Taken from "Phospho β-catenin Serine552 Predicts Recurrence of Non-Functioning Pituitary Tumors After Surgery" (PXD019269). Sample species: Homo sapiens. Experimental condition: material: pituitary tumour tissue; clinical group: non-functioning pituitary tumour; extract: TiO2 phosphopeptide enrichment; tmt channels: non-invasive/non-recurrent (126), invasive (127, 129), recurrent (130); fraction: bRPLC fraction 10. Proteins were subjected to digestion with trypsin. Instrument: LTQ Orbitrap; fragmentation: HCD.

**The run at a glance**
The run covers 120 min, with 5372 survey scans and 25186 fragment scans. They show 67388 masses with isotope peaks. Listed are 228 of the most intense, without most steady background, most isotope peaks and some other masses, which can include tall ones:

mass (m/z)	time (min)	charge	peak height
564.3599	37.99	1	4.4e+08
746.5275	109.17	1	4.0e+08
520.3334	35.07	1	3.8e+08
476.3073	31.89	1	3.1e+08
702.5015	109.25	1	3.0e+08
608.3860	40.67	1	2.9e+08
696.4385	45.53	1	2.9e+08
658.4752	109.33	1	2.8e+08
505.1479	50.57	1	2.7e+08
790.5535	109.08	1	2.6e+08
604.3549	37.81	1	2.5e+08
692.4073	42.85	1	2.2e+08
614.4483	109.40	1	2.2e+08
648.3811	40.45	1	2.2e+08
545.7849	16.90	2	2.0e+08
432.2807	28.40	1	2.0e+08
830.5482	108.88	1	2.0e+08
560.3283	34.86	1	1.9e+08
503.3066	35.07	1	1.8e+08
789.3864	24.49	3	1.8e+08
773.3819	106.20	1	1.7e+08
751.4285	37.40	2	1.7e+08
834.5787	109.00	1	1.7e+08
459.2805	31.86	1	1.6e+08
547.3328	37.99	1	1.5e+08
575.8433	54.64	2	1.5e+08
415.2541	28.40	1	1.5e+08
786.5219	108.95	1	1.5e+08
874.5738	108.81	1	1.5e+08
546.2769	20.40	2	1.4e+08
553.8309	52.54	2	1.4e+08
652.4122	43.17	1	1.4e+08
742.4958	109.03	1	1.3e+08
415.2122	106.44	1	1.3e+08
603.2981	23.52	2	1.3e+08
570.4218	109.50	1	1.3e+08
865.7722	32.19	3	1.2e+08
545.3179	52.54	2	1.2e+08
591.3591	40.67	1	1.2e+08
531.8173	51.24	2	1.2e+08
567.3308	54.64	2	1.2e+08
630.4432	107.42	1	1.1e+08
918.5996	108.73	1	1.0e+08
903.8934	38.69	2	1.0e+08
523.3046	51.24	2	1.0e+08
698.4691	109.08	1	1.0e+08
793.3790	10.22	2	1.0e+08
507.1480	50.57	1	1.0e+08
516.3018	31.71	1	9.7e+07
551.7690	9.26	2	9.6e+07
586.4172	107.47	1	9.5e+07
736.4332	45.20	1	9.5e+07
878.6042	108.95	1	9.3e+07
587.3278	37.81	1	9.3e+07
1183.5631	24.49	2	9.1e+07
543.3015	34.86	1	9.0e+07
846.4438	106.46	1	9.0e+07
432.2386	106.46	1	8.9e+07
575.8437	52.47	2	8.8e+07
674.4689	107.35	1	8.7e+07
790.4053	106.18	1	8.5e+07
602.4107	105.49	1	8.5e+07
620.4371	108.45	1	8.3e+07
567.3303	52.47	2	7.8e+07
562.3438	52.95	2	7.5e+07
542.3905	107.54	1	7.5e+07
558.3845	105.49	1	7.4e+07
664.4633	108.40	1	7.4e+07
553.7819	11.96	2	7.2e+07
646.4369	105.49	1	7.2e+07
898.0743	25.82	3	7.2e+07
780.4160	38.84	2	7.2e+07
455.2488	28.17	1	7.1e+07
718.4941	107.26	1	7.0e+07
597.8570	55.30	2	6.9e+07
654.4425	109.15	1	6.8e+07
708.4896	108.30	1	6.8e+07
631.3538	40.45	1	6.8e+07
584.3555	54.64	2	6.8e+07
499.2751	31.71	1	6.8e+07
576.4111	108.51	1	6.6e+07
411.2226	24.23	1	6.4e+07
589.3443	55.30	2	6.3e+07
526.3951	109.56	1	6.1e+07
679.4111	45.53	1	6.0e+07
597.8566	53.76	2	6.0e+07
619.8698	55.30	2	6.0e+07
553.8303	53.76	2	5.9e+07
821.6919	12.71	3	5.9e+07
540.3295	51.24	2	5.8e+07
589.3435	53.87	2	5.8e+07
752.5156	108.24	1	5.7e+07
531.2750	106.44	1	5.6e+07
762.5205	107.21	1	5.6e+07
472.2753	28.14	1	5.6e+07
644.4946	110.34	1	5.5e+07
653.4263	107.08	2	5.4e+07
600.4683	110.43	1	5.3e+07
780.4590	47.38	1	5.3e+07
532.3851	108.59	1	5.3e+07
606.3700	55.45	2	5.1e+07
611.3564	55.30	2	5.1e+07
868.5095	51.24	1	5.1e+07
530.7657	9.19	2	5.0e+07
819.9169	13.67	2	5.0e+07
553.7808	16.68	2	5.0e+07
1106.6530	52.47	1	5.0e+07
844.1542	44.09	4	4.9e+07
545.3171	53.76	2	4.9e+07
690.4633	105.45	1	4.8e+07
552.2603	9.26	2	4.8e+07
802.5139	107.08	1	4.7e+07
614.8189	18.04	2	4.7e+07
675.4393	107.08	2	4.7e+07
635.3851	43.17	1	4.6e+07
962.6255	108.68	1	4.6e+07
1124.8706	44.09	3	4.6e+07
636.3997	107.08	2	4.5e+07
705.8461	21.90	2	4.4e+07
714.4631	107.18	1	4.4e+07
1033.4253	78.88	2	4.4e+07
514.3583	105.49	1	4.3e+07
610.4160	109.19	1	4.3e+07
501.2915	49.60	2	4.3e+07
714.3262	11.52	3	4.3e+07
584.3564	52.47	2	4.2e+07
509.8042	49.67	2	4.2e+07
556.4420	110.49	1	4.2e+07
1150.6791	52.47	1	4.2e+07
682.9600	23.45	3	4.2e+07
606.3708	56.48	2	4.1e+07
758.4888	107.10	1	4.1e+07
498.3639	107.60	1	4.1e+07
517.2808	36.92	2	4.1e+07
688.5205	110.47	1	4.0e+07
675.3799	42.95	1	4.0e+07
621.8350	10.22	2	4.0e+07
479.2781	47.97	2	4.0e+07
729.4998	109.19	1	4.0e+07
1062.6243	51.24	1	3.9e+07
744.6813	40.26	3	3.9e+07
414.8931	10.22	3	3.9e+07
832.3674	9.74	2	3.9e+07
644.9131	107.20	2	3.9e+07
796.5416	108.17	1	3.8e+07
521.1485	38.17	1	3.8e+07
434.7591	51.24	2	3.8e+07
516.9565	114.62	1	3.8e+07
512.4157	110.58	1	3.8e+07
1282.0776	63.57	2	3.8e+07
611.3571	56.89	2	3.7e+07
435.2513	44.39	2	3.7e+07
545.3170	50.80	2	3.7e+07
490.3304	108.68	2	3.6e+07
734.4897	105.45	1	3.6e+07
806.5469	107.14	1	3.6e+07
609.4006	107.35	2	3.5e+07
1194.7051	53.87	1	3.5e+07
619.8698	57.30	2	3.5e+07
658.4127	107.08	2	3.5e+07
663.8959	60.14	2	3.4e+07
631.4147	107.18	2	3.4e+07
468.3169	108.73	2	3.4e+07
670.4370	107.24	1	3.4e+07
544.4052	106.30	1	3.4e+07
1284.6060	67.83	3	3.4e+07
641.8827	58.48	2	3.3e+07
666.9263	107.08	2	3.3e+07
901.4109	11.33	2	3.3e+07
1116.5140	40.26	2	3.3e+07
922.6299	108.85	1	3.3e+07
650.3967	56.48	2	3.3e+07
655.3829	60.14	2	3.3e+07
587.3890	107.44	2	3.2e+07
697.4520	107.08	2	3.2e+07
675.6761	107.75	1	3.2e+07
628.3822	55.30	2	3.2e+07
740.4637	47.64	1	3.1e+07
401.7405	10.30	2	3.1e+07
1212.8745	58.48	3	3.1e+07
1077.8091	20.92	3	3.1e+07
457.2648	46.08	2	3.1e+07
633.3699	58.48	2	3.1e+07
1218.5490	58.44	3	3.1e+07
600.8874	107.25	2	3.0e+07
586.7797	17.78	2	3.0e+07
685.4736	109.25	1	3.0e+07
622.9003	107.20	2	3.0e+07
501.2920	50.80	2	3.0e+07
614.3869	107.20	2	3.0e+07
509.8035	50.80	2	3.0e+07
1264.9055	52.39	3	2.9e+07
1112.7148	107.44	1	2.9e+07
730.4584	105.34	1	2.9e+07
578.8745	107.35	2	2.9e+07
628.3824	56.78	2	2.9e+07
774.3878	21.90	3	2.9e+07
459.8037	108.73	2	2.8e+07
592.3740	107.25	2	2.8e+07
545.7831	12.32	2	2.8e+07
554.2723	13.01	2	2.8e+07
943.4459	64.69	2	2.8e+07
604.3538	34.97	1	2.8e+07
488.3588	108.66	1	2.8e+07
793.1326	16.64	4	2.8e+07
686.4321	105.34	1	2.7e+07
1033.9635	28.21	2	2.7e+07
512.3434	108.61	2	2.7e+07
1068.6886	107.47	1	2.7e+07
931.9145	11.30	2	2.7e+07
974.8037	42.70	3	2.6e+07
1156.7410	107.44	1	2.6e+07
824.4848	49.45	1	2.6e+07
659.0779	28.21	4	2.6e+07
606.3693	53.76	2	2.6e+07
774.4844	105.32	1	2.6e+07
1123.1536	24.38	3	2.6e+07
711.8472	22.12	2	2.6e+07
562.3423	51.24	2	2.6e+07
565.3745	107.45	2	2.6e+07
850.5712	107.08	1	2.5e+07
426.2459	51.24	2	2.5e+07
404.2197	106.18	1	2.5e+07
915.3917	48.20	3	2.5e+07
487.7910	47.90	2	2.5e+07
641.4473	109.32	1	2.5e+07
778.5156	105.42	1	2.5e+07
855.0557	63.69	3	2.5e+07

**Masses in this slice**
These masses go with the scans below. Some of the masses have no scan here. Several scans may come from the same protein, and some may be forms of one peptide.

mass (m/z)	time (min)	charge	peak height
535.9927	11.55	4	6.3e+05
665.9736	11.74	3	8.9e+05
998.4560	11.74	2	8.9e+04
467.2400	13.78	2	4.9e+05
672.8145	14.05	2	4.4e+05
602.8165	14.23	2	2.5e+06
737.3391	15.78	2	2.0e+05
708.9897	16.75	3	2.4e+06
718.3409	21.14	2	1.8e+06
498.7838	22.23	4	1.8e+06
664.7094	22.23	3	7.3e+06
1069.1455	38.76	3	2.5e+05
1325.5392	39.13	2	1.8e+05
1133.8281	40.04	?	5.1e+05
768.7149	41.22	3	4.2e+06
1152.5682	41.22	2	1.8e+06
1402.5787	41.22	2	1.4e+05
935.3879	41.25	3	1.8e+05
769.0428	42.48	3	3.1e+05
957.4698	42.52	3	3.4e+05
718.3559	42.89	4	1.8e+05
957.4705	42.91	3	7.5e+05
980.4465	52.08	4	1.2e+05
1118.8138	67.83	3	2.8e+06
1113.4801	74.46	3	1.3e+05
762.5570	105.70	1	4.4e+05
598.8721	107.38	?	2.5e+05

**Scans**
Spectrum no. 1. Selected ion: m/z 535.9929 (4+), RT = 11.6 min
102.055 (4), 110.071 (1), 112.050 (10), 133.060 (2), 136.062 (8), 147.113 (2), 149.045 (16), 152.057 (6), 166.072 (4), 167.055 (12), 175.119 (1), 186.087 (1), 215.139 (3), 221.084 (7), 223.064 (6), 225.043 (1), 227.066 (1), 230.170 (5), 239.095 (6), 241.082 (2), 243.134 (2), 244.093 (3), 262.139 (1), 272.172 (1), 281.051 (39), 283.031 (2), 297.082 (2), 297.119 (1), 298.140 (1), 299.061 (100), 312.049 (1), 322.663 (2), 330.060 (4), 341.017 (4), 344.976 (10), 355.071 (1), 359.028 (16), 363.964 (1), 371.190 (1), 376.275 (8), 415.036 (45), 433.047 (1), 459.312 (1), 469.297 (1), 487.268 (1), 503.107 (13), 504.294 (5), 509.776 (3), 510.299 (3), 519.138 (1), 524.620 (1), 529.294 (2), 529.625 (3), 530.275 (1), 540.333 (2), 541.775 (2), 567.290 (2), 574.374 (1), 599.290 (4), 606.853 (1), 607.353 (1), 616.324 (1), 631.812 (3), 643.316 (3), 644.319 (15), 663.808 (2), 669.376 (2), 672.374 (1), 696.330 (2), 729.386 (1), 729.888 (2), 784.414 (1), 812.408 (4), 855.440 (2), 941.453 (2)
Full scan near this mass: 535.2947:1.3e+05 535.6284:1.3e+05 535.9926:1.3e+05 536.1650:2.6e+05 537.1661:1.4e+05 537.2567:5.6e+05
Peptide call: LEGQEEEEDNRDSSM[Oxidation]K[TMT6plex]
Chance of being right: 80%
Alternative assignments: something else (20%)
Peak annotations:
ion	m/z
immonium E	102.06
a2	215.14
tag ion	230.17
b2	243.13
y1	376.28
y2-CH4SO	459.31
y7-CH4SO(2+)	509.78
y7(2+)	541.78
y8-CH4SO(2+)	567.29
y8(2+)	599.29
y9-CH4SO(2+)	631.81
y9(2+)	663.81
y5	812.41

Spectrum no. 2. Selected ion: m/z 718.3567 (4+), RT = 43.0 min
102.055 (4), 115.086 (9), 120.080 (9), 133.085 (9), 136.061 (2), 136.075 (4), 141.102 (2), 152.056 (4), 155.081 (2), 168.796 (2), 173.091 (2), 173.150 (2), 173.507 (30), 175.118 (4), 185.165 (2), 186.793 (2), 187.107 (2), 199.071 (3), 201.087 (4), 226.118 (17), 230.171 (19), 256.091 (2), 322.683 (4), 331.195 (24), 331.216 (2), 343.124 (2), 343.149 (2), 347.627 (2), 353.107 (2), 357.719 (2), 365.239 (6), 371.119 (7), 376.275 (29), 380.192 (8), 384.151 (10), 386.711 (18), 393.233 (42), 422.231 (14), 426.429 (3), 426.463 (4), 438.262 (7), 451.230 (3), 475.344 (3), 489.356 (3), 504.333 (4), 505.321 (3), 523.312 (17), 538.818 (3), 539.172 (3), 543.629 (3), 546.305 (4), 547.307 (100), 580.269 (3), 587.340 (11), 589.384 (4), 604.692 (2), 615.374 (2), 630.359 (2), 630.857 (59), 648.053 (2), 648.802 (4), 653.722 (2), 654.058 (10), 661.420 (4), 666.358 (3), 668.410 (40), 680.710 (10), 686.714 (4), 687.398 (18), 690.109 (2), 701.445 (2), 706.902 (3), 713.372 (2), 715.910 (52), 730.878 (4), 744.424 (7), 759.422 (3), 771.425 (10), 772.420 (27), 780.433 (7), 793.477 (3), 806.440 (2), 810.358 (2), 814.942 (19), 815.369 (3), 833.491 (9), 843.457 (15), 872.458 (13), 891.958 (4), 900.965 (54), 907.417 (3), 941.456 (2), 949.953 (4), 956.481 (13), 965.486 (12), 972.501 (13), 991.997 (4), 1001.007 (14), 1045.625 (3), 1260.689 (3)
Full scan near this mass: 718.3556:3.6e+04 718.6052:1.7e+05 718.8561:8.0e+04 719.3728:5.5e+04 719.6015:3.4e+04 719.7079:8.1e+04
Peptide call: [TMT6plex]-YPGPQAEGDS[Phospho]EGLSQGLVDREK[TMT6plex]
Chance of being right: 99%
Peak annotations:
ion	m/z
immonium E	102.06
immonium Y	136.08
int PG	155.08
int AE-CO	173.09
int AE	201.09
int PQ	226.12
tag ion	230.17
y3(2+)	331.22
a1	365.24
y1	376.28
int PGPQ	380.19
b1	393.23
y5(2+)	438.26
int PGPQA	451.23
y2	505.32
y7(2+)	523.31
b3	547.31
int PGPQAE	580.27
y8(2+)	587.34
y9(2+)	630.86
y3	661.42
y10(2+)	687.40
y11-H2O(2+)	706.90
y11(2+)	715.91
a5	744.42
y4-NH3	759.42
y12-H2O(2+)	771.43
b5	772.42
y12(2+)	780.43
y13-H3PO4(2+)	814.94
b6	843.46
y14-H3PO4(2+)	872.46
y15-H3PO4(2+)	900.97
y15-NH3(2+)	941.46
y15(2+)	949.95
y16-H3PO4(2+)	965.49
b7	972.50
y17-H3PO4(2+)	1001.01
y7	1045.63

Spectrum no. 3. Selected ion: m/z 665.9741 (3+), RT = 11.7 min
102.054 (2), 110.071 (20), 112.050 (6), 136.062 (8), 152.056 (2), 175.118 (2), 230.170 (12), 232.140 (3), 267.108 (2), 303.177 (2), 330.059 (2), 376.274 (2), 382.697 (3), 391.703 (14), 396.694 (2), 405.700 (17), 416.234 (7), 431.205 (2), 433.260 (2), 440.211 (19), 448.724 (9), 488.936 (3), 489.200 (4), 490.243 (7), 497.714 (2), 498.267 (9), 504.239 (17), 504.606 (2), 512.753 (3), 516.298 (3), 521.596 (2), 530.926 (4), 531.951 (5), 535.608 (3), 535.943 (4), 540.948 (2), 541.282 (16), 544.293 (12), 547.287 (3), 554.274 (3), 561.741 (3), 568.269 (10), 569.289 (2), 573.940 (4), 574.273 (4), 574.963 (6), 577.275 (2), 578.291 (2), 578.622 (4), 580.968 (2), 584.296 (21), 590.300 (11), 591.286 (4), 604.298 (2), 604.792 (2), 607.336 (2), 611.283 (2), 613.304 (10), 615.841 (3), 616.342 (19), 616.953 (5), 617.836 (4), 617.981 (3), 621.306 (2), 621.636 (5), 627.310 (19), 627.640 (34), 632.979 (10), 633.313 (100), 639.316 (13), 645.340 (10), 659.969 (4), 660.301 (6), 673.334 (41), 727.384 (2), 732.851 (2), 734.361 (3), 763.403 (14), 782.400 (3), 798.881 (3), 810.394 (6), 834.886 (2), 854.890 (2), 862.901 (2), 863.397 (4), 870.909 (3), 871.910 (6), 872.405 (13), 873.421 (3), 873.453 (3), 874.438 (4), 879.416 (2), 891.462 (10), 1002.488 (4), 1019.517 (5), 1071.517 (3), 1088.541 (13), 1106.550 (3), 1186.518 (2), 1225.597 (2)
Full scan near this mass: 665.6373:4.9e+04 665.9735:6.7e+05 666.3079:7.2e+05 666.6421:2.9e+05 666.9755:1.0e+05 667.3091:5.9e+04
Peptide call: [TMT6plex]-GEQEHS[Phospho]QQK[TMT6plex]EEE
Chance of being right: 99%
Peak annotations:
ion	m/z
immonium E	102.05
immonium H	110.07
tag ion	230.17
int EH	267.11
b5-H2O(2+)	396.69
b5(2+)	405.70
b2	416.23
b6-H3PO4(2+)	440.21
b6(2+)	489.20
b7-H3PO4(2+)	504.24
a3	516.30
b3	544.29
b8-H3PO4(2+)	568.27
y8-H3PO4(2+)	613.30
parent-H3PO4(3+)	633.31
a4	645.34
parent-H2O(3+)	659.97
parent-NH3(3+)	660.30
b4	673.33
y4	763.40
a5	782.40
b5	810.39
y5-H2O	873.45
y5-NH3	874.44
b6-H3PO4	879.42
y5	891.46
y6-NH3	1002.49
y6	1019.52
y7-H3PO4	1088.54
y7	1186.52
y8-H3PO4	1225.60

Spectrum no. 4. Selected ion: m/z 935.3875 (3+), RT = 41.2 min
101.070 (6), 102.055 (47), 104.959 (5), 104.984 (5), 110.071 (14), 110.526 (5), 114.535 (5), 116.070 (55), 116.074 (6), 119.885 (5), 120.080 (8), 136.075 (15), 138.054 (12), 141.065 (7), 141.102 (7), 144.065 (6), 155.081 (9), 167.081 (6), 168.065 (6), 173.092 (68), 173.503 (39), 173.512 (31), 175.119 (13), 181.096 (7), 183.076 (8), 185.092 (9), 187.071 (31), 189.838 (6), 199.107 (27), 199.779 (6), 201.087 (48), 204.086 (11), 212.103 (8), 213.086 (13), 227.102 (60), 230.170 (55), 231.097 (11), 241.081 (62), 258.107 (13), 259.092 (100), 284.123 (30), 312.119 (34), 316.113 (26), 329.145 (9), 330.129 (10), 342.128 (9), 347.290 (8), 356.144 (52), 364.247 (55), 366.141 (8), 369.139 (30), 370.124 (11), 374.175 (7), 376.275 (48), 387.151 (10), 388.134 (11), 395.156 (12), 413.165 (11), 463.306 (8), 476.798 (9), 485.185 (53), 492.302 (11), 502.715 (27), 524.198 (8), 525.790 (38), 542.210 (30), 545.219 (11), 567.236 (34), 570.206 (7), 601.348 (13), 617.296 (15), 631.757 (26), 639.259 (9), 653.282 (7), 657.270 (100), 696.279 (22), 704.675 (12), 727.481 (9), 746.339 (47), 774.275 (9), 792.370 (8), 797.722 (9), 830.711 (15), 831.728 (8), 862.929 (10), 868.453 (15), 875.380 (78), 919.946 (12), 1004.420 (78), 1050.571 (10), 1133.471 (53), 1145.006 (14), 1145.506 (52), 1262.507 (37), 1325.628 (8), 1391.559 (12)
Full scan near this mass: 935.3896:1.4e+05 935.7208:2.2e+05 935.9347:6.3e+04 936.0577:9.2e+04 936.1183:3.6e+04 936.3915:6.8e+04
Peptide call: [TMT6plex]-EEEEEEEEEAEAGEEAVPEEEGP
Chance of being right: 90%
Peak annotations:
ion	m/z
immonium E	102.06
y1	116.07
y2-H2O	155.08
y2	173.09
tag ion	230.17
int EAG	258.11
y3-H2O	284.12
int EEA-H2O	312.12
int GEE	316.11
int AEAG	329.15
int EEA	330.13
int PEE	356.14
int EEE-H2O	370.12
int EAGE	387.15
int EEE	388.13
y4-H2O	413.17
int PEEE	485.19
y5-H2O	542.21
b3	617.30
y6-H2O	639.26
y6	657.27
b4	746.34
b5	875.38
b6	1004.42
b7	1133.47
b8	1262.51
b9	1391.56

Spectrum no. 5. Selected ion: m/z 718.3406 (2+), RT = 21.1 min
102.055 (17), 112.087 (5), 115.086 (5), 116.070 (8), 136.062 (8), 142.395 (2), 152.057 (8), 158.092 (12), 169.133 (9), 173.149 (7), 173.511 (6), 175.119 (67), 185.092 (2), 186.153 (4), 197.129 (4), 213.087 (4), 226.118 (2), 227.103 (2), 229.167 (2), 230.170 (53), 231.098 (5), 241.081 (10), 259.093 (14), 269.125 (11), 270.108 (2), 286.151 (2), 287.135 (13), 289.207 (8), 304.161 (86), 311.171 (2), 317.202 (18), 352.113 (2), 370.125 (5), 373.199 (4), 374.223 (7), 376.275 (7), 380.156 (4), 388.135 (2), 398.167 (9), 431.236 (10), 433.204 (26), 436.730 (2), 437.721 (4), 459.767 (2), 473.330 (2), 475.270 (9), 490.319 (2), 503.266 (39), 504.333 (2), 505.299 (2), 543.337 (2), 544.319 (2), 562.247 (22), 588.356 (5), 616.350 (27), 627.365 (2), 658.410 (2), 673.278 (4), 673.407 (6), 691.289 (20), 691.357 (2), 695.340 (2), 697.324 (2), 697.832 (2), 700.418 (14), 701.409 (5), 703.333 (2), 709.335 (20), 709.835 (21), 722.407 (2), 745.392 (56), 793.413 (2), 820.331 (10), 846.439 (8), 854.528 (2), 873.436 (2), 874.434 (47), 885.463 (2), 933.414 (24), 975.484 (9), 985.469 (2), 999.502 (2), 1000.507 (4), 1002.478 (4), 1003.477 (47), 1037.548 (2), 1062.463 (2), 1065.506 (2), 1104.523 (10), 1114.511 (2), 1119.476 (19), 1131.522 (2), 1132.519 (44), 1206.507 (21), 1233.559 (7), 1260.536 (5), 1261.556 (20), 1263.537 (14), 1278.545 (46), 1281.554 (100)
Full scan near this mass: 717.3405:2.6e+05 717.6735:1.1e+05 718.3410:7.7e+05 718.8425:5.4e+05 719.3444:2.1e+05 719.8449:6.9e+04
Peptide call: [TMT6plex]-SGELEQ[Deamidated]EEER
Chance of being right: 99%
Peak annotations:
ion	m/z
immonium E	102.06
immonium R-NH3	112.09
y1-NH3	158.09
y1	175.12
tag ion	230.17
int EQ[Deamidated]-CO	231.10
int EQ[Deamidated]-H2O	241.08
int EQ[Deamidated]	259.09
y2-H2O	286.15
y2-NH3	287.14
a1	289.21
y2	304.16
b1	317.20
int EQ[Deamidated]E-H2O	370.13
b2	374.22
int EQ[Deamidated]E	388.14
y3	433.20
a3	475.27
b3	503.27
y4	562.25
a4	588.36
b4	616.35
y5-H2O	673.28
y5	691.29
parent-H2O(2+)	709.34
parent-H2O(2+)+i	709.84
b5	745.39
y6	820.33
a6	846.44
b6	874.43
y7	933.41
a7	975.48
b7-H2O	985.47
b7	1003.48
y8	1062.46
a8	1104.52
b8-H2O	1114.51
y9	1119.48
b8	1132.52
b9	1261.56

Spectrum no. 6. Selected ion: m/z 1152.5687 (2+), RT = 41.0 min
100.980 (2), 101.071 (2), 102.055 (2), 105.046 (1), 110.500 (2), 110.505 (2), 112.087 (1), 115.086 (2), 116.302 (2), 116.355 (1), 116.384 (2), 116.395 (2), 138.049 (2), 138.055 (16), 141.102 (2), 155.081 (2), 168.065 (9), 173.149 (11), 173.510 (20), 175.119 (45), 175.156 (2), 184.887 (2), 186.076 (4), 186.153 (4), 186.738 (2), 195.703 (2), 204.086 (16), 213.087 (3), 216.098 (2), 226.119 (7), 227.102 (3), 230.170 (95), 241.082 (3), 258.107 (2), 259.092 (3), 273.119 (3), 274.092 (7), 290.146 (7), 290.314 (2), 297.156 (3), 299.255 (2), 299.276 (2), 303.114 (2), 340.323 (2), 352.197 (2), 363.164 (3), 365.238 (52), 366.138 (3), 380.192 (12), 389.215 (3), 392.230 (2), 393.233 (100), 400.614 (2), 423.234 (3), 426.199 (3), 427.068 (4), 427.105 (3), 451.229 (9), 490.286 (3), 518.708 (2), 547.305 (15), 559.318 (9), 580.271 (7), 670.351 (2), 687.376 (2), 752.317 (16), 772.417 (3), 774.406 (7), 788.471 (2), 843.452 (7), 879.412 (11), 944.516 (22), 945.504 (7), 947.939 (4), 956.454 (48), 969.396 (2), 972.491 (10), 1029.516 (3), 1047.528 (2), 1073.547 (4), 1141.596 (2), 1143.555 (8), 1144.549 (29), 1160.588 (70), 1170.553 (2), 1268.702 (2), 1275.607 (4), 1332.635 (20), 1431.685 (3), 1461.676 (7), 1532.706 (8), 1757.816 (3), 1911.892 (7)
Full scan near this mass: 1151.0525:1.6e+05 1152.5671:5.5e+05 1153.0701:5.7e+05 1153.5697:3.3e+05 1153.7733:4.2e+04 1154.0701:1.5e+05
Against scan 2, this peptide measures about 566.27 Da lighter. The peaks in common include scan 2's b1, b3, b5, b6 and b7.
Peptide call: [TMT6plex]-YPGPQAEGDSEGLSQGLVDR
Chance of being right: 99%
Peak annotations:
ion	m/z
immonium Q	101.07
immonium E	102.06
immonium R-NH3	112.09
int PG	155.08
y1	175.12
int SQ	216.10
int PQ	226.12
tag ion	230.17
int AEG	258.11
y2-NH3	273.12
y2	290.15
int PQA	297.16
a1	365.24
int PGPQ	380.19
y3	389.22
b1	393.23
int PQAE	426.20
int PGPQA	451.23
b2	490.29
b3	547.31
y5	559.32
int PGPQAE	580.27
y6-NH3	670.35
y6	687.38
b5	772.42
y7	774.41
b6	843.45
y17(2+)	879.41
y9	944.52
y19-NH3(2+)	947.94
y19(2+)	956.45
b7	972.49
b8	1029.52
y10	1073.55
parent-H2O(2+)	1143.56
b9	1144.55
y11	1160.59
y12	1275.61
y13	1332.64
y14	1461.68
y15	1532.71
y17	1757.82
y19	1911.89

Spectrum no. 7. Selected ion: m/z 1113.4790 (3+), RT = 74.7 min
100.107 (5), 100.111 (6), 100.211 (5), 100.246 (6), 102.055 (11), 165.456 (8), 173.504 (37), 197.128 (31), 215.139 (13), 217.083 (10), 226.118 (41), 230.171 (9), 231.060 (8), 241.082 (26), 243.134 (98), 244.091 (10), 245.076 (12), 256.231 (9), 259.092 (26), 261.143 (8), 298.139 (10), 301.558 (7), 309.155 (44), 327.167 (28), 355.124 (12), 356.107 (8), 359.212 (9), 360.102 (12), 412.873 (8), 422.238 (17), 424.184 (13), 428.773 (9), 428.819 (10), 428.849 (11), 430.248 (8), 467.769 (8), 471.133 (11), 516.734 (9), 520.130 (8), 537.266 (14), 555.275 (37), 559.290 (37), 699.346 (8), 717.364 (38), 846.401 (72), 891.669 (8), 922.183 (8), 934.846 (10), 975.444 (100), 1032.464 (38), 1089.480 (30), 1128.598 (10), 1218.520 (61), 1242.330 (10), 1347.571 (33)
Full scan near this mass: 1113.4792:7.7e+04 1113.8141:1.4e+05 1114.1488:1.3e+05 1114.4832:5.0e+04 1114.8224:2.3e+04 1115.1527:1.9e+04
Peptide call: [TMT6plex]-EAEGTEEGGEEEDDEEMDPQTIDSLIEL
Chance of being right: 90%
Peak annotations:
ion	m/z
immonium E	102.06
int TI-H2O	197.13
int TI	215.14
int ED-CO	217.08
int PQ	226.12
tag ion	230.17
int DD	231.06
int EE-H2O	241.08
y2-H2O	243.13
int EGG	244.09
int ED	245.08
int EE	259.09
y2	261.14
int PQT-H2O	309.16
int PQT	327.17
b1	359.21
int EDD	360.10
b2	430.25
int PQTID	555.28
b3	559.29
b5-H2O	699.35
b5	717.36
b6	846.40
b7	975.44
b8	1032.46
b9	1089.48
b10	1218.52
b11	1347.57

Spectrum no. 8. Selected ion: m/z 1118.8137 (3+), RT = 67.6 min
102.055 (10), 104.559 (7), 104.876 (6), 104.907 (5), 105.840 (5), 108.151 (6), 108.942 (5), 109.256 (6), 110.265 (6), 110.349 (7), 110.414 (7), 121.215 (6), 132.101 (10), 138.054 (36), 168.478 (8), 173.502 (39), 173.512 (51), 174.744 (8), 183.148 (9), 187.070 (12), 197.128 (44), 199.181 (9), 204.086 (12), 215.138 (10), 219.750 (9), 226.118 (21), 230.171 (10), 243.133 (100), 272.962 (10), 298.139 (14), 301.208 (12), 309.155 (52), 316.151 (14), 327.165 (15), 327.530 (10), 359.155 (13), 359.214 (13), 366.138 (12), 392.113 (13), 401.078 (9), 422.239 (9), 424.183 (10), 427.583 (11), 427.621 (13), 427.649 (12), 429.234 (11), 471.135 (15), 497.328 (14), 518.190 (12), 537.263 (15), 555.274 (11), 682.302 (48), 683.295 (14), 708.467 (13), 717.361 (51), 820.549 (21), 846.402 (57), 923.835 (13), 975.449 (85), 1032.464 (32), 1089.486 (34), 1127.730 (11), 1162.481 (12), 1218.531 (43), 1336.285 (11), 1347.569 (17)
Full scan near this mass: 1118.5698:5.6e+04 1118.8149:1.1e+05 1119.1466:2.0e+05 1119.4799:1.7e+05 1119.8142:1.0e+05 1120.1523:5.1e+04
Against scan 7, the neutral mass is about 16.00 Da heavier. Recurring here: that scan's b1, b5, b6, b7, b8, b9, b10 and b11.
Peptide call: [TMT6plex]-EAEGTEEGGEEEDDEEM[Oxidation]DPQTIDSLIEL
Chance of being right: 75%
Alternative assignments: [TMT6plex]-EAEGTEEGGEEEDDEEMDP[Oxidation]QTIDSLIEL (15%)
The peaks do not settle the modification site.
Peak annotations for the leading candidate:
ion	m/z
immonium E	102.06
y1	132.10
tag ion	230.17
y2-H2O	243.13
int IDS-H2O	298.14
int PQT-H2O	309.16
int IDS	316.15
int PQT	327.17
int AEGT	359.16
b1	359.21
int EM[Oxidation]D	392.11
int IDSL	429.23
int PQTID	555.27
b5	717.36
b6	846.40
b7	975.45
b8	1032.46
b9	1089.49
b10	1218.53
b11	1347.57

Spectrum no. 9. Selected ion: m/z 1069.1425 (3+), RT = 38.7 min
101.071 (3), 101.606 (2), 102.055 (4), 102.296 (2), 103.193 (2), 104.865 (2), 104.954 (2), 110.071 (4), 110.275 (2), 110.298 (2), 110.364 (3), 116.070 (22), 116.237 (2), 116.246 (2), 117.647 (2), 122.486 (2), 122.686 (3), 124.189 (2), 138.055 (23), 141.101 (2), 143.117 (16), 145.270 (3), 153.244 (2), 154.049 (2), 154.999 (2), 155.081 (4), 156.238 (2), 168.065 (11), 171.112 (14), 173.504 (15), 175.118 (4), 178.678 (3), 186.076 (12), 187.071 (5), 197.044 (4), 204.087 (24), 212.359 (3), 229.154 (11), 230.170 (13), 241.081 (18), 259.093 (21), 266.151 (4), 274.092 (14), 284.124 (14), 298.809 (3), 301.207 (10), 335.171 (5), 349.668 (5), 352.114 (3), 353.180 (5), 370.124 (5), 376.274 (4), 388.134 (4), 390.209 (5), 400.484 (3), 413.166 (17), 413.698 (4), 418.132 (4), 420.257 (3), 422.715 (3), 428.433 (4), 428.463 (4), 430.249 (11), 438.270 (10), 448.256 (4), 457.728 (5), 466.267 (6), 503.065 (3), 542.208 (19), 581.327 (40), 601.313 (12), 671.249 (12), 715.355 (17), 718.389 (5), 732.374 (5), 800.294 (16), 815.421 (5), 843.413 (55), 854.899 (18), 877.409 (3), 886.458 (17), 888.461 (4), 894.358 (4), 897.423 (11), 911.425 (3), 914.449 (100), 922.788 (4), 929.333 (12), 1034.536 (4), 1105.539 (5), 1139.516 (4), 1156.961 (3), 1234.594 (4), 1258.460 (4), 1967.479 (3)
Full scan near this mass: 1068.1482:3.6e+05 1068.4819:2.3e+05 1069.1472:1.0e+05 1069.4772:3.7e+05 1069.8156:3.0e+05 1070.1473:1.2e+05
Peptide call: [TMT6plex]-AEGNNQAPGEEEEEEEEATNTHPPASLP
Chance of being right: 90%
Peak annotations:
ion	m/z
immonium Q	101.07
immonium E	102.06
immonium H	110.07
y1	116.07
y2	229.15
tag ion	230.17
int PPA	266.15
int PGE	284.12
b1	301.21
int PPAS	353.18
int EEE-H2O	370.12
int EEE	388.13
int PGEE	413.17
b2	430.25
y5-H2O	466.27
int PGEEE	542.21
y6	581.33
b4	601.31
int PGEEEE	671.25
b5	715.36
y7	718.39
a6	815.42
b6	843.41
a7	886.46
b7-NH3	897.42
b7	914.45
y12	1234.59

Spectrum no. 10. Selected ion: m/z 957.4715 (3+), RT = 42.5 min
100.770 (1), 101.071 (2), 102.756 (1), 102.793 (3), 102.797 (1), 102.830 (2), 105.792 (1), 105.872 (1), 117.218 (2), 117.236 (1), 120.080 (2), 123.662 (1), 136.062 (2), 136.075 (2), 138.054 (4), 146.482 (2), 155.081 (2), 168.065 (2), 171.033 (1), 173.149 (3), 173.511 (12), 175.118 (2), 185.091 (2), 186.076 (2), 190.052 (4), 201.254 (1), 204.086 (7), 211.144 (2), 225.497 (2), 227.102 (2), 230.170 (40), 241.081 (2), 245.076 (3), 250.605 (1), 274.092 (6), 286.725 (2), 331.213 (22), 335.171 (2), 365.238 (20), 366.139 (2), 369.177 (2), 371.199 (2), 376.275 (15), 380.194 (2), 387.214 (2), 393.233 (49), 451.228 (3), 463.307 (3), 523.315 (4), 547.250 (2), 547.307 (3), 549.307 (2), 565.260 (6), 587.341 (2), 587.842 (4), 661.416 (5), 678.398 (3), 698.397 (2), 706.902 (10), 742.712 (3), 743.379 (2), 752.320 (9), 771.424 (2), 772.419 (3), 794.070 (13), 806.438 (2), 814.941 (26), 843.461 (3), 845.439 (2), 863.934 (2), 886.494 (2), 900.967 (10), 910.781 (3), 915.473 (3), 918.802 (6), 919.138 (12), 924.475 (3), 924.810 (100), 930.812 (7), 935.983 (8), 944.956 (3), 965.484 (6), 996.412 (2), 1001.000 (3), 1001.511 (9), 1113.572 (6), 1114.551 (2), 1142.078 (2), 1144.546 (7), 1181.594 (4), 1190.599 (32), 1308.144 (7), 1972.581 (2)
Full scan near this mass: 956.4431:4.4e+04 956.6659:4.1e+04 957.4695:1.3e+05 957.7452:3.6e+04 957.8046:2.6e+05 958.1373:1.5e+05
Same neutral mass as scan 2, at another charge and at about the same time. A modification may sit on another residue here, which would move the fragments between the two sites. Recurring here: scan 2's b3, b5, b6, y1, y3, y3(2+), y7(2+) and y8(2+).
Peptide call: [TMT6plex]-YPGPQAEGDSEGLS[Phospho]QGLVDREK[TMT6plex]
Chance of being right: 98%
Peak annotations:
ion	m/z
immonium Q	101.07
immonium Y	136.08
int PG	155.08
tag ion	230.17
y3(2+)	331.21
a1	365.24
y1	376.28
int PGPQ	380.19
b1	393.23
int PGPQA	451.23
y7(2+)	523.32
b3	547.31
y8(2+)	587.34
y3	661.42
y10-H3PO4(2+)	678.40
y11-H3PO4(2+)	706.90
y12-H3PO4(2+)	771.42
b5	772.42
y13-H3PO4(2+)	814.94
b6	843.46
y13(2+)	863.93
y15-H3PO4(2+)	900.97
parent-H3PO4(3+)	924.81
y16-H3PO4(2+)	965.48
y17-H3PO4(2+)	1001.00
y19-H3PO4(2+)	1113.57
y20-H3PO4(2+)	1142.08
b9	1144.55
y21-H3PO4(2+)	1190.60

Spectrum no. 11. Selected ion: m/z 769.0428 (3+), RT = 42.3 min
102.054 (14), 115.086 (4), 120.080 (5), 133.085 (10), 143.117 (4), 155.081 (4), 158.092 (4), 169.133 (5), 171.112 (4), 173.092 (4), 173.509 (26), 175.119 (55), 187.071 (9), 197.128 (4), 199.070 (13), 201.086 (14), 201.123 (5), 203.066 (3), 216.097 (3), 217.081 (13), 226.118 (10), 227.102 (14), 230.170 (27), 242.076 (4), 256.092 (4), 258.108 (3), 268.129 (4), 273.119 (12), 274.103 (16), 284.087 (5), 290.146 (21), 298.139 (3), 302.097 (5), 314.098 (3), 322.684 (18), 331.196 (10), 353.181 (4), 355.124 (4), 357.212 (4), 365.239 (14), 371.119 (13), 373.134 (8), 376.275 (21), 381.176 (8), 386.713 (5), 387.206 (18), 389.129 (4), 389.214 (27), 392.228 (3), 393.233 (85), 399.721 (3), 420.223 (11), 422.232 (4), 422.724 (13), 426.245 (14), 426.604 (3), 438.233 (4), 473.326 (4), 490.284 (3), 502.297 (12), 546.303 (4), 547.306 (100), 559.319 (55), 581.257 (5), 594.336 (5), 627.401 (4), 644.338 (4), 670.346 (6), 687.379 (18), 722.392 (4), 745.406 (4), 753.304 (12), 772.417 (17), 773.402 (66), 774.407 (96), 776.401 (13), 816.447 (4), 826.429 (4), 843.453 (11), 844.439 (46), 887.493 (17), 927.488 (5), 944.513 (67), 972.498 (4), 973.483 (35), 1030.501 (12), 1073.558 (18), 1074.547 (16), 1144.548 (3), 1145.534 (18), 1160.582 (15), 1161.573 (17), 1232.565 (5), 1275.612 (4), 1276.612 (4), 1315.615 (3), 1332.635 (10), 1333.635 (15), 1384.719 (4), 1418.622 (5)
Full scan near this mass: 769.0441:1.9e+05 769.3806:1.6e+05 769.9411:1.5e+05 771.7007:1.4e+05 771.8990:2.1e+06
Against scan 6, the neutral mass is about 0.98 Da heavier. The peaks in common include scan 6's y5, y6, y7, y9, y10, y11, y12 and y13. Shifted by that mass: scan 6's b5 to 773.40, b6 to 844.44, b7 to 973.48, b8 to 1030.50, b9 to 1145.53.
Peptide call: [TMT6plex]-YPGPQ[Deamidated]AEGDSEGLSQGLVDR
Chance of being right: 95%
Peak annotations:
ion	m/z
immonium E	102.05
int GL-CO	143.12
int PG	155.08
y1-NH3	158.09
int GL	171.11
int Q[Deamidated]A-CO	173.09
y1	175.12
int EG	187.07
int SE-H2O	199.07
int Q[Deamidated]A	201.09
int LS	201.12
int DS	203.07
int SQ	216.10
int SE	217.08
int PQ[Deamidated]	227.10
tag ion	230.17
int SEG-H2O	256.09
int AEG	258.11
y2-NH3	273.12
int SEG	274.10
int EGD-H2O	284.09
y2	290.15
int PQ[Deamidated]A	298.14
int EGD	302.10
a1	365.24
int AEGD	373.13
int PGPQ[Deamidated]	381.18
int EGDS	389.13
y3	389.21
b1	393.23
b2	490.28
y4	502.30
b3	547.31
y5	559.32
int PGPQ[Deamidated]AE	581.26
y6-NH3	670.35
y6	687.38
a5	745.41
b5	773.40
y7	774.41
a6	816.45
b6-H2O	826.43
b6	844.44
y8	887.49
y9-NH3	927.49
y9	944.51
b7	973.48
b8	1030.50
y10	1073.56
b9	1145.53
y11	1160.58
b10	1232.57
y12	1275.61
y12+i	1276.61
y13-NH3	1315.62
y13	1332.64
y13+i	1333.64
b12	1418.62

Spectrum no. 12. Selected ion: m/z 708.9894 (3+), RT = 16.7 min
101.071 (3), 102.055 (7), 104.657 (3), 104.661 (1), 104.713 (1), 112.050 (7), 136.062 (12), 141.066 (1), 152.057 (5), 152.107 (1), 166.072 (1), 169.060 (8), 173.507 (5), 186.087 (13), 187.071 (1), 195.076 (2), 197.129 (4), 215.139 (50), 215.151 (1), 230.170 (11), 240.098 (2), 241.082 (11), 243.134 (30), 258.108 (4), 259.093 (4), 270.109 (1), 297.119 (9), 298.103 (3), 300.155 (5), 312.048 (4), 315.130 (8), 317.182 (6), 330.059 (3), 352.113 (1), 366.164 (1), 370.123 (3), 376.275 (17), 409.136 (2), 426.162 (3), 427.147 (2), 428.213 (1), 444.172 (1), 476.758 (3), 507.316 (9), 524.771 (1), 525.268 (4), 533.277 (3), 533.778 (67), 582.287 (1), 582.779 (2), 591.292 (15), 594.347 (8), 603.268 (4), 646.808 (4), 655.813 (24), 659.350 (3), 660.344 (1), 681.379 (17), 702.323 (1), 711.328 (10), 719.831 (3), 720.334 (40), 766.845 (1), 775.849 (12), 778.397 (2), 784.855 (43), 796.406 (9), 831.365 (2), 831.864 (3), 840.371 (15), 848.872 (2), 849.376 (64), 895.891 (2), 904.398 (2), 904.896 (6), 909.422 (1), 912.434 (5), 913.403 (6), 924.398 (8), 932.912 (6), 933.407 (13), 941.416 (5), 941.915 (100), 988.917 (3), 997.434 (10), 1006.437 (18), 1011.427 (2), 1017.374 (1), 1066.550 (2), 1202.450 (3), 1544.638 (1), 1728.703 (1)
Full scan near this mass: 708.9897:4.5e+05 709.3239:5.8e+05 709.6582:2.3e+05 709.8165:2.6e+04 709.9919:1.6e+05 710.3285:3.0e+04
Peptide call: LEGQEEEEDNRDSSMK[TMT6plex]
Chance of being right: 99%
Peak annotations:
ion	m/z
immonium Q	101.07
immonium E	102.06
int EG-H2O	169.06
int GQ	186.09
int EG	187.07
a2	215.14
tag ion	230.17
int QE-H2O	240.10
int EE-H2O	241.08
b2	243.13
int QE	258.11
int EE	259.09
int EGQ-H2O	297.12
b3	300.16
int EGQ	315.13
y1	376.28
b4	428.21
int EGQE	444.17
y6(2+)	476.76
y2	507.32
y7-H2O(2+)	524.77
y7-NH3(2+)	525.27
y7(2+)	533.78
y8-H2O(2+)	582.29
y8-NH3(2+)	582.78
y8(2+)	591.29
y3	594.35
y9-H2O(2+)	646.81
y9(2+)	655.81
y4	681.38
y10-H2O(2+)	711.33
y10(2+)	720.33
y11-H2O(2+)	775.85
y5-H2O	778.40
y11(2+)	784.86
y5	796.41
y12-H2O(2+)	840.37
y12(2+)	849.38
y13-H2O(2+)	904.40
y13-NH3(2+)	904.90
y13(2+)	913.40
y14-H2O(2+)	932.91
y14-NH3(2+)	933.41
y14(2+)	941.92
y15-H2O(2+)	997.43
y15(2+)	1006.44
y7	1066.55

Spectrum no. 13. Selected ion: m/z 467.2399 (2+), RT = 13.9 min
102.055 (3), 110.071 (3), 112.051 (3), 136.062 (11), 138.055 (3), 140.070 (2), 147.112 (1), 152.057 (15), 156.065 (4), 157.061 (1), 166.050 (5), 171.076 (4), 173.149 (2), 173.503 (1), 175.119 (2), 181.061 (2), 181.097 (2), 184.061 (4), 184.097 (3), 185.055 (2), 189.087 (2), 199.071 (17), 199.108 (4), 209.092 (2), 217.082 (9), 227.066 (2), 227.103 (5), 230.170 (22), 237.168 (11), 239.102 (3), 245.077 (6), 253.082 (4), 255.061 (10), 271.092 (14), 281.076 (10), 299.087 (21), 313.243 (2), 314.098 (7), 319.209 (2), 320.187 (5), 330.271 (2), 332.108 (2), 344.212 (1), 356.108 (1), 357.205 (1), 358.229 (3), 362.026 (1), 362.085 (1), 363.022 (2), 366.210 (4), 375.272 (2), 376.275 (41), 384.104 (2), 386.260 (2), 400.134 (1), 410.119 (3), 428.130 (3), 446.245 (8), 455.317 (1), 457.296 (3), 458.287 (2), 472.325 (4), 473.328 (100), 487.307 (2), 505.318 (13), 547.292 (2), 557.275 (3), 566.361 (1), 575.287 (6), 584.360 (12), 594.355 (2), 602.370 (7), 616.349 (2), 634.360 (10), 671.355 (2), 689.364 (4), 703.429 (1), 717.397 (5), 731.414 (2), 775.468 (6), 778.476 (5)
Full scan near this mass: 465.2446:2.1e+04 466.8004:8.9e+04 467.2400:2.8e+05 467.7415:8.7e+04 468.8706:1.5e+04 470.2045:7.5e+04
Peptide call: unknown

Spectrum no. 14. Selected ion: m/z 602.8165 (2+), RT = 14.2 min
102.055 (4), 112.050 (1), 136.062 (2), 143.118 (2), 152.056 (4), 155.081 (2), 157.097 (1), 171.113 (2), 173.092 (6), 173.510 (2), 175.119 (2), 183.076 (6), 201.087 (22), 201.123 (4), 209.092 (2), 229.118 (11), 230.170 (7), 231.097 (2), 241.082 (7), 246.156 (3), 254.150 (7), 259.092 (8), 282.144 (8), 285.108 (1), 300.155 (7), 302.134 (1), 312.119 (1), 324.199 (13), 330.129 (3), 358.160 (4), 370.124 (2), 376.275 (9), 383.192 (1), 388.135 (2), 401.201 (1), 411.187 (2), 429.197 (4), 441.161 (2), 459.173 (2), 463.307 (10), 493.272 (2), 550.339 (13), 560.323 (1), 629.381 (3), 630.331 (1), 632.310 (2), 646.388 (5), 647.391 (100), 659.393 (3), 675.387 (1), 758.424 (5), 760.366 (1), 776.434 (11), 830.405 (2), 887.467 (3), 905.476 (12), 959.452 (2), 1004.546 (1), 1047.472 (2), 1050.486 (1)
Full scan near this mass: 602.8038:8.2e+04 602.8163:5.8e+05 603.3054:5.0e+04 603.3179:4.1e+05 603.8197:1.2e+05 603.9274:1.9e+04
Peptide call: EAVEEPSSK[TMT6plex]
Chance of being right: 99%
Peak annotations:
ion	m/z
a1	102.06
int AV-CO	143.12
int AV	171.11
a2	173.09
b2-H2O	183.08
b2	201.09
int VE-CO	201.12
int VE	229.12
tag ion	230.17
int EE-CO	231.10
int EE-H2O	241.08
int EE	259.09
b3-H2O	282.14
b3	300.16
y4(2+)	324.20
int VEE	358.16
y1	376.28
a4	401.20
b4-H2O	411.19
b4	429.20
y2	463.31
y3	550.34
y4-H2O	629.38
y4	647.39
y5-H2O	758.42
y5	776.43
y6-H2O	887.47
y6	905.48
y7	1004.55

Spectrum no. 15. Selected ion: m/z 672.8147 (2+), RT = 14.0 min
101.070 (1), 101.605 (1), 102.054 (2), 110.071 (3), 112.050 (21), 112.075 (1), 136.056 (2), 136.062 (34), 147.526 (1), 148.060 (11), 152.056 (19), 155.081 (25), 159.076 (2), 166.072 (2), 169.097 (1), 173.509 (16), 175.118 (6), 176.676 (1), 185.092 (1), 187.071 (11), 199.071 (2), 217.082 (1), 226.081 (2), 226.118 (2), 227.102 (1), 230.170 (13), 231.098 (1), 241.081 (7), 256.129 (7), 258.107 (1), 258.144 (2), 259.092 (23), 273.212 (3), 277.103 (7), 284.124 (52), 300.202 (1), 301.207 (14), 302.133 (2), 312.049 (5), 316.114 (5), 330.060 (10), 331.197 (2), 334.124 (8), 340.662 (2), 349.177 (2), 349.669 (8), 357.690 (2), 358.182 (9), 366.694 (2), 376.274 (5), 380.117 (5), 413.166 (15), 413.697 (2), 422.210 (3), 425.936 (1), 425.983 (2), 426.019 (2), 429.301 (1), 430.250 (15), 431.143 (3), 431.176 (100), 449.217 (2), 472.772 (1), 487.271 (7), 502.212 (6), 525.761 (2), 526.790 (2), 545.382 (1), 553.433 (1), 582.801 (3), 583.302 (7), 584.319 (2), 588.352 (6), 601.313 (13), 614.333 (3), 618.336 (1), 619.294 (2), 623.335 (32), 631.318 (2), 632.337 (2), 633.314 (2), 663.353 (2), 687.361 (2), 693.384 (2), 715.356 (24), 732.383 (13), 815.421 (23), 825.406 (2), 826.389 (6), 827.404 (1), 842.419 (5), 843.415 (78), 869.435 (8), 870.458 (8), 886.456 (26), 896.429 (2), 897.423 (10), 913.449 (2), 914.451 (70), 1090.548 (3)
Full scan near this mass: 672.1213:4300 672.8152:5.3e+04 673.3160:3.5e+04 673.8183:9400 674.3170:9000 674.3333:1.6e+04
Against scan 9, this peptide measures about 1860.79 Da lighter. Shared peaks include scan 9's b1, b2, b4, b5, b6 and b7.
Peptide call: [TMT6plex]-AEGNNQAPGEE
Chance of being right: 99%
Peak annotations:
ion	m/z
immonium Q	101.07
immonium E	102.05
y1	148.06
int PG	155.08
int EG-CO	159.08
int AP	169.10
int EG	187.07
int APG	226.12
tag ion	230.17
y2-H2O	259.09
a1	273.21
y2	277.10
int PGE	284.12
b1	301.21
y3-H2O	316.11
y3	334.12
y4-H2O	413.17
b2	430.25
y4	431.18
b3	487.27
y5	502.21
b4-H2O	583.30
b4	601.31
a5	687.36
b5	715.36
a6	815.42
b6-H2O	825.41
b6-NH3	826.39
b6	843.42
a7	886.46
b7-NH3	897.42
b7	914.45

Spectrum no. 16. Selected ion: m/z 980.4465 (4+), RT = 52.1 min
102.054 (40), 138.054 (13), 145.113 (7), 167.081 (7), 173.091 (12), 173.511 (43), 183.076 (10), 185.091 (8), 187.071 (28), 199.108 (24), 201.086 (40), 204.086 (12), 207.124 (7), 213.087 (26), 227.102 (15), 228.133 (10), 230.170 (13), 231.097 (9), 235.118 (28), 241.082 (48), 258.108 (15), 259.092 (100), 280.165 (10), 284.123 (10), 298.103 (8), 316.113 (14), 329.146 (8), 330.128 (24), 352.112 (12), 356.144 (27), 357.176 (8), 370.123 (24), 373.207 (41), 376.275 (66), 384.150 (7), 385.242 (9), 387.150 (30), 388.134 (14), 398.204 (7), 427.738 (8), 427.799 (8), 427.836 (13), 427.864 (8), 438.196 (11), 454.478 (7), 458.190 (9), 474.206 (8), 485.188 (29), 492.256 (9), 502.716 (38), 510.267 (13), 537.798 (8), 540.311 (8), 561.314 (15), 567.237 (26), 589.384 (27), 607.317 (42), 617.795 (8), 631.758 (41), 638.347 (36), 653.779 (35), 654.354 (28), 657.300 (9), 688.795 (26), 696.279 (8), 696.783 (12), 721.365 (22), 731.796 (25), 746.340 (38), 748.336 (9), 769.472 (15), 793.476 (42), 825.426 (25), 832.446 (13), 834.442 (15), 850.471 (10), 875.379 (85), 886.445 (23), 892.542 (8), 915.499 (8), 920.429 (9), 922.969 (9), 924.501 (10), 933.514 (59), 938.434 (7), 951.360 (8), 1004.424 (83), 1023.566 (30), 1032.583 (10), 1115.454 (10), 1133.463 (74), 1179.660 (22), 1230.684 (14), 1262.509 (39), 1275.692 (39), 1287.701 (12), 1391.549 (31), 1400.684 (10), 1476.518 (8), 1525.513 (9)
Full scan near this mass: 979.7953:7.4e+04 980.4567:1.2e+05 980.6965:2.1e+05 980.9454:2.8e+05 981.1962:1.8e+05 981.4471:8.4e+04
Against scan 4, the neutral mass is about 1114.62 Da heavier. Recurring here: that scan's b4, b5, b6, b7, b8 and b9. Moved by the same mass: scan 4's y1 to 1230.68 (y12 here), y2 to 1287.70 (y13 here).
Peptide call: [TMT6plex]-EEEEEEEEEAEAGEEAVPEEEGPTVVLNPHPSLG
Chance of being right: 90%
Peak annotations:
ion	m/z
immonium E	102.05
tag ion	230.17
int EAG	258.11
int EGP	284.12
int GEE-H2O	298.10
int GEE	316.11
int AEAG	329.15
int EEA	330.13
int PEE	356.14
int EEE-H2O	370.12
y4	373.21
int EAGE	387.15
int EEE	388.13
int PEEE	485.19
y5-H2O	492.26
y5	510.27
y6	607.32
y7	721.37
b4	746.34
y8	834.44
b5	875.38
y17(2+)	886.45
y9-H2O	915.50
y9	933.51
b6	1004.42
y10	1032.58
b7-H2O	1115.45
b7	1133.46
y12	1230.68
b8	1262.51
y13	1287.70
b9	1391.55

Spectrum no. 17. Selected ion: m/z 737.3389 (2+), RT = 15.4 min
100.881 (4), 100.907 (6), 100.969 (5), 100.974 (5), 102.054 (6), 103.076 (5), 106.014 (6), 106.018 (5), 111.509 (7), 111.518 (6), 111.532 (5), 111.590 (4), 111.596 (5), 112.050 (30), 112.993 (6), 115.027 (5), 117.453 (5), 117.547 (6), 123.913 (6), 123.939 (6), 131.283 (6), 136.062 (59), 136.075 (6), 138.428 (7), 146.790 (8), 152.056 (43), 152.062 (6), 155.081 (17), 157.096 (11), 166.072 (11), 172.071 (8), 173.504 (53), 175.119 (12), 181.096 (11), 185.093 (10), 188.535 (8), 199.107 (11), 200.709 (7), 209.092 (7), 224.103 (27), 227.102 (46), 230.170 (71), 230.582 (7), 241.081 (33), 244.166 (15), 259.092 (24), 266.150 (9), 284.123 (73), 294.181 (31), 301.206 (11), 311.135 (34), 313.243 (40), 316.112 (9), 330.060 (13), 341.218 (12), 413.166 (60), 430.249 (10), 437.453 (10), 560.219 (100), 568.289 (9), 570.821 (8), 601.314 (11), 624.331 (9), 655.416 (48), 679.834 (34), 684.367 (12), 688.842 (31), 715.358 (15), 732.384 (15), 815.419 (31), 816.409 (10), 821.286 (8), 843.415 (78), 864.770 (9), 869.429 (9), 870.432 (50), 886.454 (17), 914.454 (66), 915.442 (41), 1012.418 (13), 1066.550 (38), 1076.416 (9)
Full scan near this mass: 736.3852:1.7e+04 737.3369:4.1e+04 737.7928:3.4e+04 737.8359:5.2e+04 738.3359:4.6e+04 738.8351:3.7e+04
Against scan 15, this peptide measures about 129.05 Da heavier. Shared peaks include scan 15's b1, b2, b4, b5, b6 and b7. Shifted by that mass: that scan's y4 to 560.22 (y5 here).
Peptide call: [TMT6plex]-AEGNNQAPGEEE
Chance of being right: 98%
Peak annotations:
ion	m/z
immonium E	102.05
tag ion	230.17
y2-H2O	259.09
b1	301.21
b2	430.25
y5	560.22
b4	601.31
b5	715.36
a6	815.42
b6	843.42
a7	886.45
b7	914.45

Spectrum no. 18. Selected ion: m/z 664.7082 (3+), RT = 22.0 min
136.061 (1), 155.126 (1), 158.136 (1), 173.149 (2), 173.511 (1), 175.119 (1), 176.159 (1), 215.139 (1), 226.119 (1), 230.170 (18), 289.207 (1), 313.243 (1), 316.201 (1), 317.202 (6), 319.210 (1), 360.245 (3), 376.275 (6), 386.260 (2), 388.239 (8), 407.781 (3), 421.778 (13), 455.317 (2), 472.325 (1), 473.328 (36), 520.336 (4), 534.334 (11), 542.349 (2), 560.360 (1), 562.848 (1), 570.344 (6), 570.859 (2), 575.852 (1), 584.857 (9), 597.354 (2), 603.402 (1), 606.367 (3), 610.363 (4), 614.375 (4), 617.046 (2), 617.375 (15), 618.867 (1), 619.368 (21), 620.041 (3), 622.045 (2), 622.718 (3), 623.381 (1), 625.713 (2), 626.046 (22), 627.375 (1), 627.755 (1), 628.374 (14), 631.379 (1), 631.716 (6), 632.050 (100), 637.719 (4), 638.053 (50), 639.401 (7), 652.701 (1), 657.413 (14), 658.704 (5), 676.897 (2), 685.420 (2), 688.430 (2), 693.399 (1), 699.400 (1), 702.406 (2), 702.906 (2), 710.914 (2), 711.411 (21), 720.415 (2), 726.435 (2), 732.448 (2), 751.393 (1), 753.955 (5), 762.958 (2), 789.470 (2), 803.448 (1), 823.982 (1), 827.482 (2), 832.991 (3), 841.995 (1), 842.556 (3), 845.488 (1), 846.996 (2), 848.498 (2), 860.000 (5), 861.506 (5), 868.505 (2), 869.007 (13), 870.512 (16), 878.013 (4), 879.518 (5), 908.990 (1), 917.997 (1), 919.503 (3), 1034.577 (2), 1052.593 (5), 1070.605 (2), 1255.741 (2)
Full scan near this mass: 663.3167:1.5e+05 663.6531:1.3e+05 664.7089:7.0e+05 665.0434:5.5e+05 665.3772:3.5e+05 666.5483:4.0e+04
Peptide call: [TMT6plex]-SAPK[TMT6plex]PQTS[Phospho]PSPK[TMT6plex]
Chance of being right: 90%
Alternative assignments: [TMT6plex]-SAPK[TMT6plex]PQTSPS[Phospho]PK[TMT6plex] (5%)
The peaks do not settle the modification site.
Peak annotations for the leading candidate:
ion	m/z
int PQ	226.12
tag ion	230.17
a1	289.21
b1	317.20
a2	360.25
y1	376.28
b2	388.24
b4(2+)	421.78
y2-H2O	455.32
y2	473.33
b6(2+)	534.33
y3-H2O	542.35
y3	560.36
b7-H2O(2+)	575.85
b7(2+)	584.86
b8-H3PO4(2+)	619.37
parent-H3PO4(3+)	632.05
y4-H2O	639.40
y4	657.41
parent-H2O(3+)	658.70
b10-H3PO4(2+)	711.41
y5-H3PO4	726.44
b10-H2O(2+)	751.39
y10-H3PO4(2+)	753.96
y11-H3PO4(2+)	789.47
y6-H3PO4	827.48
b4	842.56
y8-H3PO4	1052.59

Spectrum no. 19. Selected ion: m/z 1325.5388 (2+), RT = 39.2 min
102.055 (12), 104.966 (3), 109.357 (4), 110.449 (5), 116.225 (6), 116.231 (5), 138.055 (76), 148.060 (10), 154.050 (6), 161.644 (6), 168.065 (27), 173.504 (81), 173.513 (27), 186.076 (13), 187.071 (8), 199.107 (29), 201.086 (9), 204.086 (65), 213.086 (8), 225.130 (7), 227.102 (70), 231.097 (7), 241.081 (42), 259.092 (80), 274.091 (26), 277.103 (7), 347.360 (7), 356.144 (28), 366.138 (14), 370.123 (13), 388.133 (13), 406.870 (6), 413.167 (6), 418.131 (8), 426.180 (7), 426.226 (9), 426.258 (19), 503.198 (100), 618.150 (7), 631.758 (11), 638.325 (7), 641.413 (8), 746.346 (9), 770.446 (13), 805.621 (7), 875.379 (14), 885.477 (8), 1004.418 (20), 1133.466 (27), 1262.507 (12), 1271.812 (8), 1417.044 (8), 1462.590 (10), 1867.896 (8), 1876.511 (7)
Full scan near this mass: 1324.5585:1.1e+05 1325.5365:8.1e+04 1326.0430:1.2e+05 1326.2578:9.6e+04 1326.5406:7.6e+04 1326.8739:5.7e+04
Compared with scan 4, the neutral mass is about 154.08 Da lighter. Recurring here: scan 4's b4, b5, b6, b7 and b8. Moved by the same mass: scan 4's y6 to 503.20 (y4 here).
Peptide call: [TMT6plex]-EEEEEEEEEAEAGEEAVPEEE
Chance of being right: 90%
Peak annotations:
ion	m/z
immonium E	102.06
y1	148.06
y2-H2O	259.09
y2	277.10
int PEE	356.14
y3-H2O	388.13
y4	503.20
b4	746.35
b5	875.38
b6	1004.42
b7	1133.47
b8	1262.51
b10	1462.59

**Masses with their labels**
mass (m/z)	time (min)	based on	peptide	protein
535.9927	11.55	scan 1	LEGQEEEEDNRDSSM[Oxidation]K[TMT6plex] (uncertain)	CHGA, if the peptide is right
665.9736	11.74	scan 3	[TMT6plex]-GEQEHS[Phospho]QQK[TMT6plex]EEE	CHGA
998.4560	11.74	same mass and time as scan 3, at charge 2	[TMT6plex]-GEQEHS[Phospho]QQK[TMT6plex]EEE	CHGA
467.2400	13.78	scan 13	not assigned	-
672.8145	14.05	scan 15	[TMT6plex]-AEGNNQAPGEE	CHGA
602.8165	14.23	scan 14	EAVEEPSSK[TMT6plex]	CHGA
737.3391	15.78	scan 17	[TMT6plex]-AEGNNQAPGEEE	CHGA
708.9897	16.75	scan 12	LEGQEEEEDNRDSSMK[TMT6plex]	CHGA
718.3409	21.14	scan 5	[TMT6plex]-SGELEQ[Deamidated]EEER	CHGA
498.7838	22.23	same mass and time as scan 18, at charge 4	[TMT6plex]-SAPK[TMT6plex]PQTS[Phospho]PSPK[TMT6plex] (site uncertain)	CAP1
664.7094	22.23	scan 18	[TMT6plex]-SAPK[TMT6plex]PQTS[Phospho]PSPK[TMT6plex] (site uncertain)	CAP1
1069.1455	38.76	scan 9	[TMT6plex]-AEGNNQAPGEEEEEEEEATNTHPPASLP	CHGA
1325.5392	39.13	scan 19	[TMT6plex]-EEEEEEEEEAEAGEEAVPEEE	CHGA
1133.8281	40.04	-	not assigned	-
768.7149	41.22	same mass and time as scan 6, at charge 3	[TMT6plex]-YPGPQAEGDSEGLSQGLVDR	CHGA
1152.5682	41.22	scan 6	[TMT6plex]-YPGPQAEGDSEGLSQGLVDR	CHGA
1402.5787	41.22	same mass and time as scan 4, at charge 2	[TMT6plex]-EEEEEEEEEAEAGEEAVPEEEGP	CHGA
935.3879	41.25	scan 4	[TMT6plex]-EEEEEEEEEAEAGEEAVPEEEGP	CHGA
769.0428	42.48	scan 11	[TMT6plex]-YPGPQ[Deamidated]AEGDSEGLSQGLVDR	CHGA
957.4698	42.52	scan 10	[TMT6plex]-YPGPQAEGDSEGLS[Phospho]QGLVDREK[TMT6plex]	CHGA
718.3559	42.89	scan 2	[TMT6plex]-YPGPQAEGDS[Phospho]EGLSQGLVDREK[TMT6plex]	CHGA
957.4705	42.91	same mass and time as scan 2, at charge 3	[TMT6plex]-YPGPQAEGDS[Phospho]EGLSQGLVDREK[TMT6plex]	CHGA
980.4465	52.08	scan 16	[TMT6plex]-EEEEEEEEEAEAGEEAVPEEEGPTVVLNPHPSLG	CHGA
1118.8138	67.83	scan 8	[TMT6plex]-EAEGTEEGGEEEDDEEM[Oxidation]DPQTIDSLIEL (site uncertain)	VGF
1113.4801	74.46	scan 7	[TMT6plex]-EAEGTEEGGEEEDDEEMDPQTIDSLIEL	VGF
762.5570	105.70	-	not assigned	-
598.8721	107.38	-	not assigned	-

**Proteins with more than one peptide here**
- Scans 2, 3, 4, 5, 6, 9, 10, 11, 12, 14, 15, 16, 17 and 19: 12 peptides of Chromogranin-A (CHGA, P10645). These scans cover residues 119-127, 163-190, 194-215, 228-261, 295-306, 322-331 and 358-373 of its 457 residues. Scan 1 may belong here too.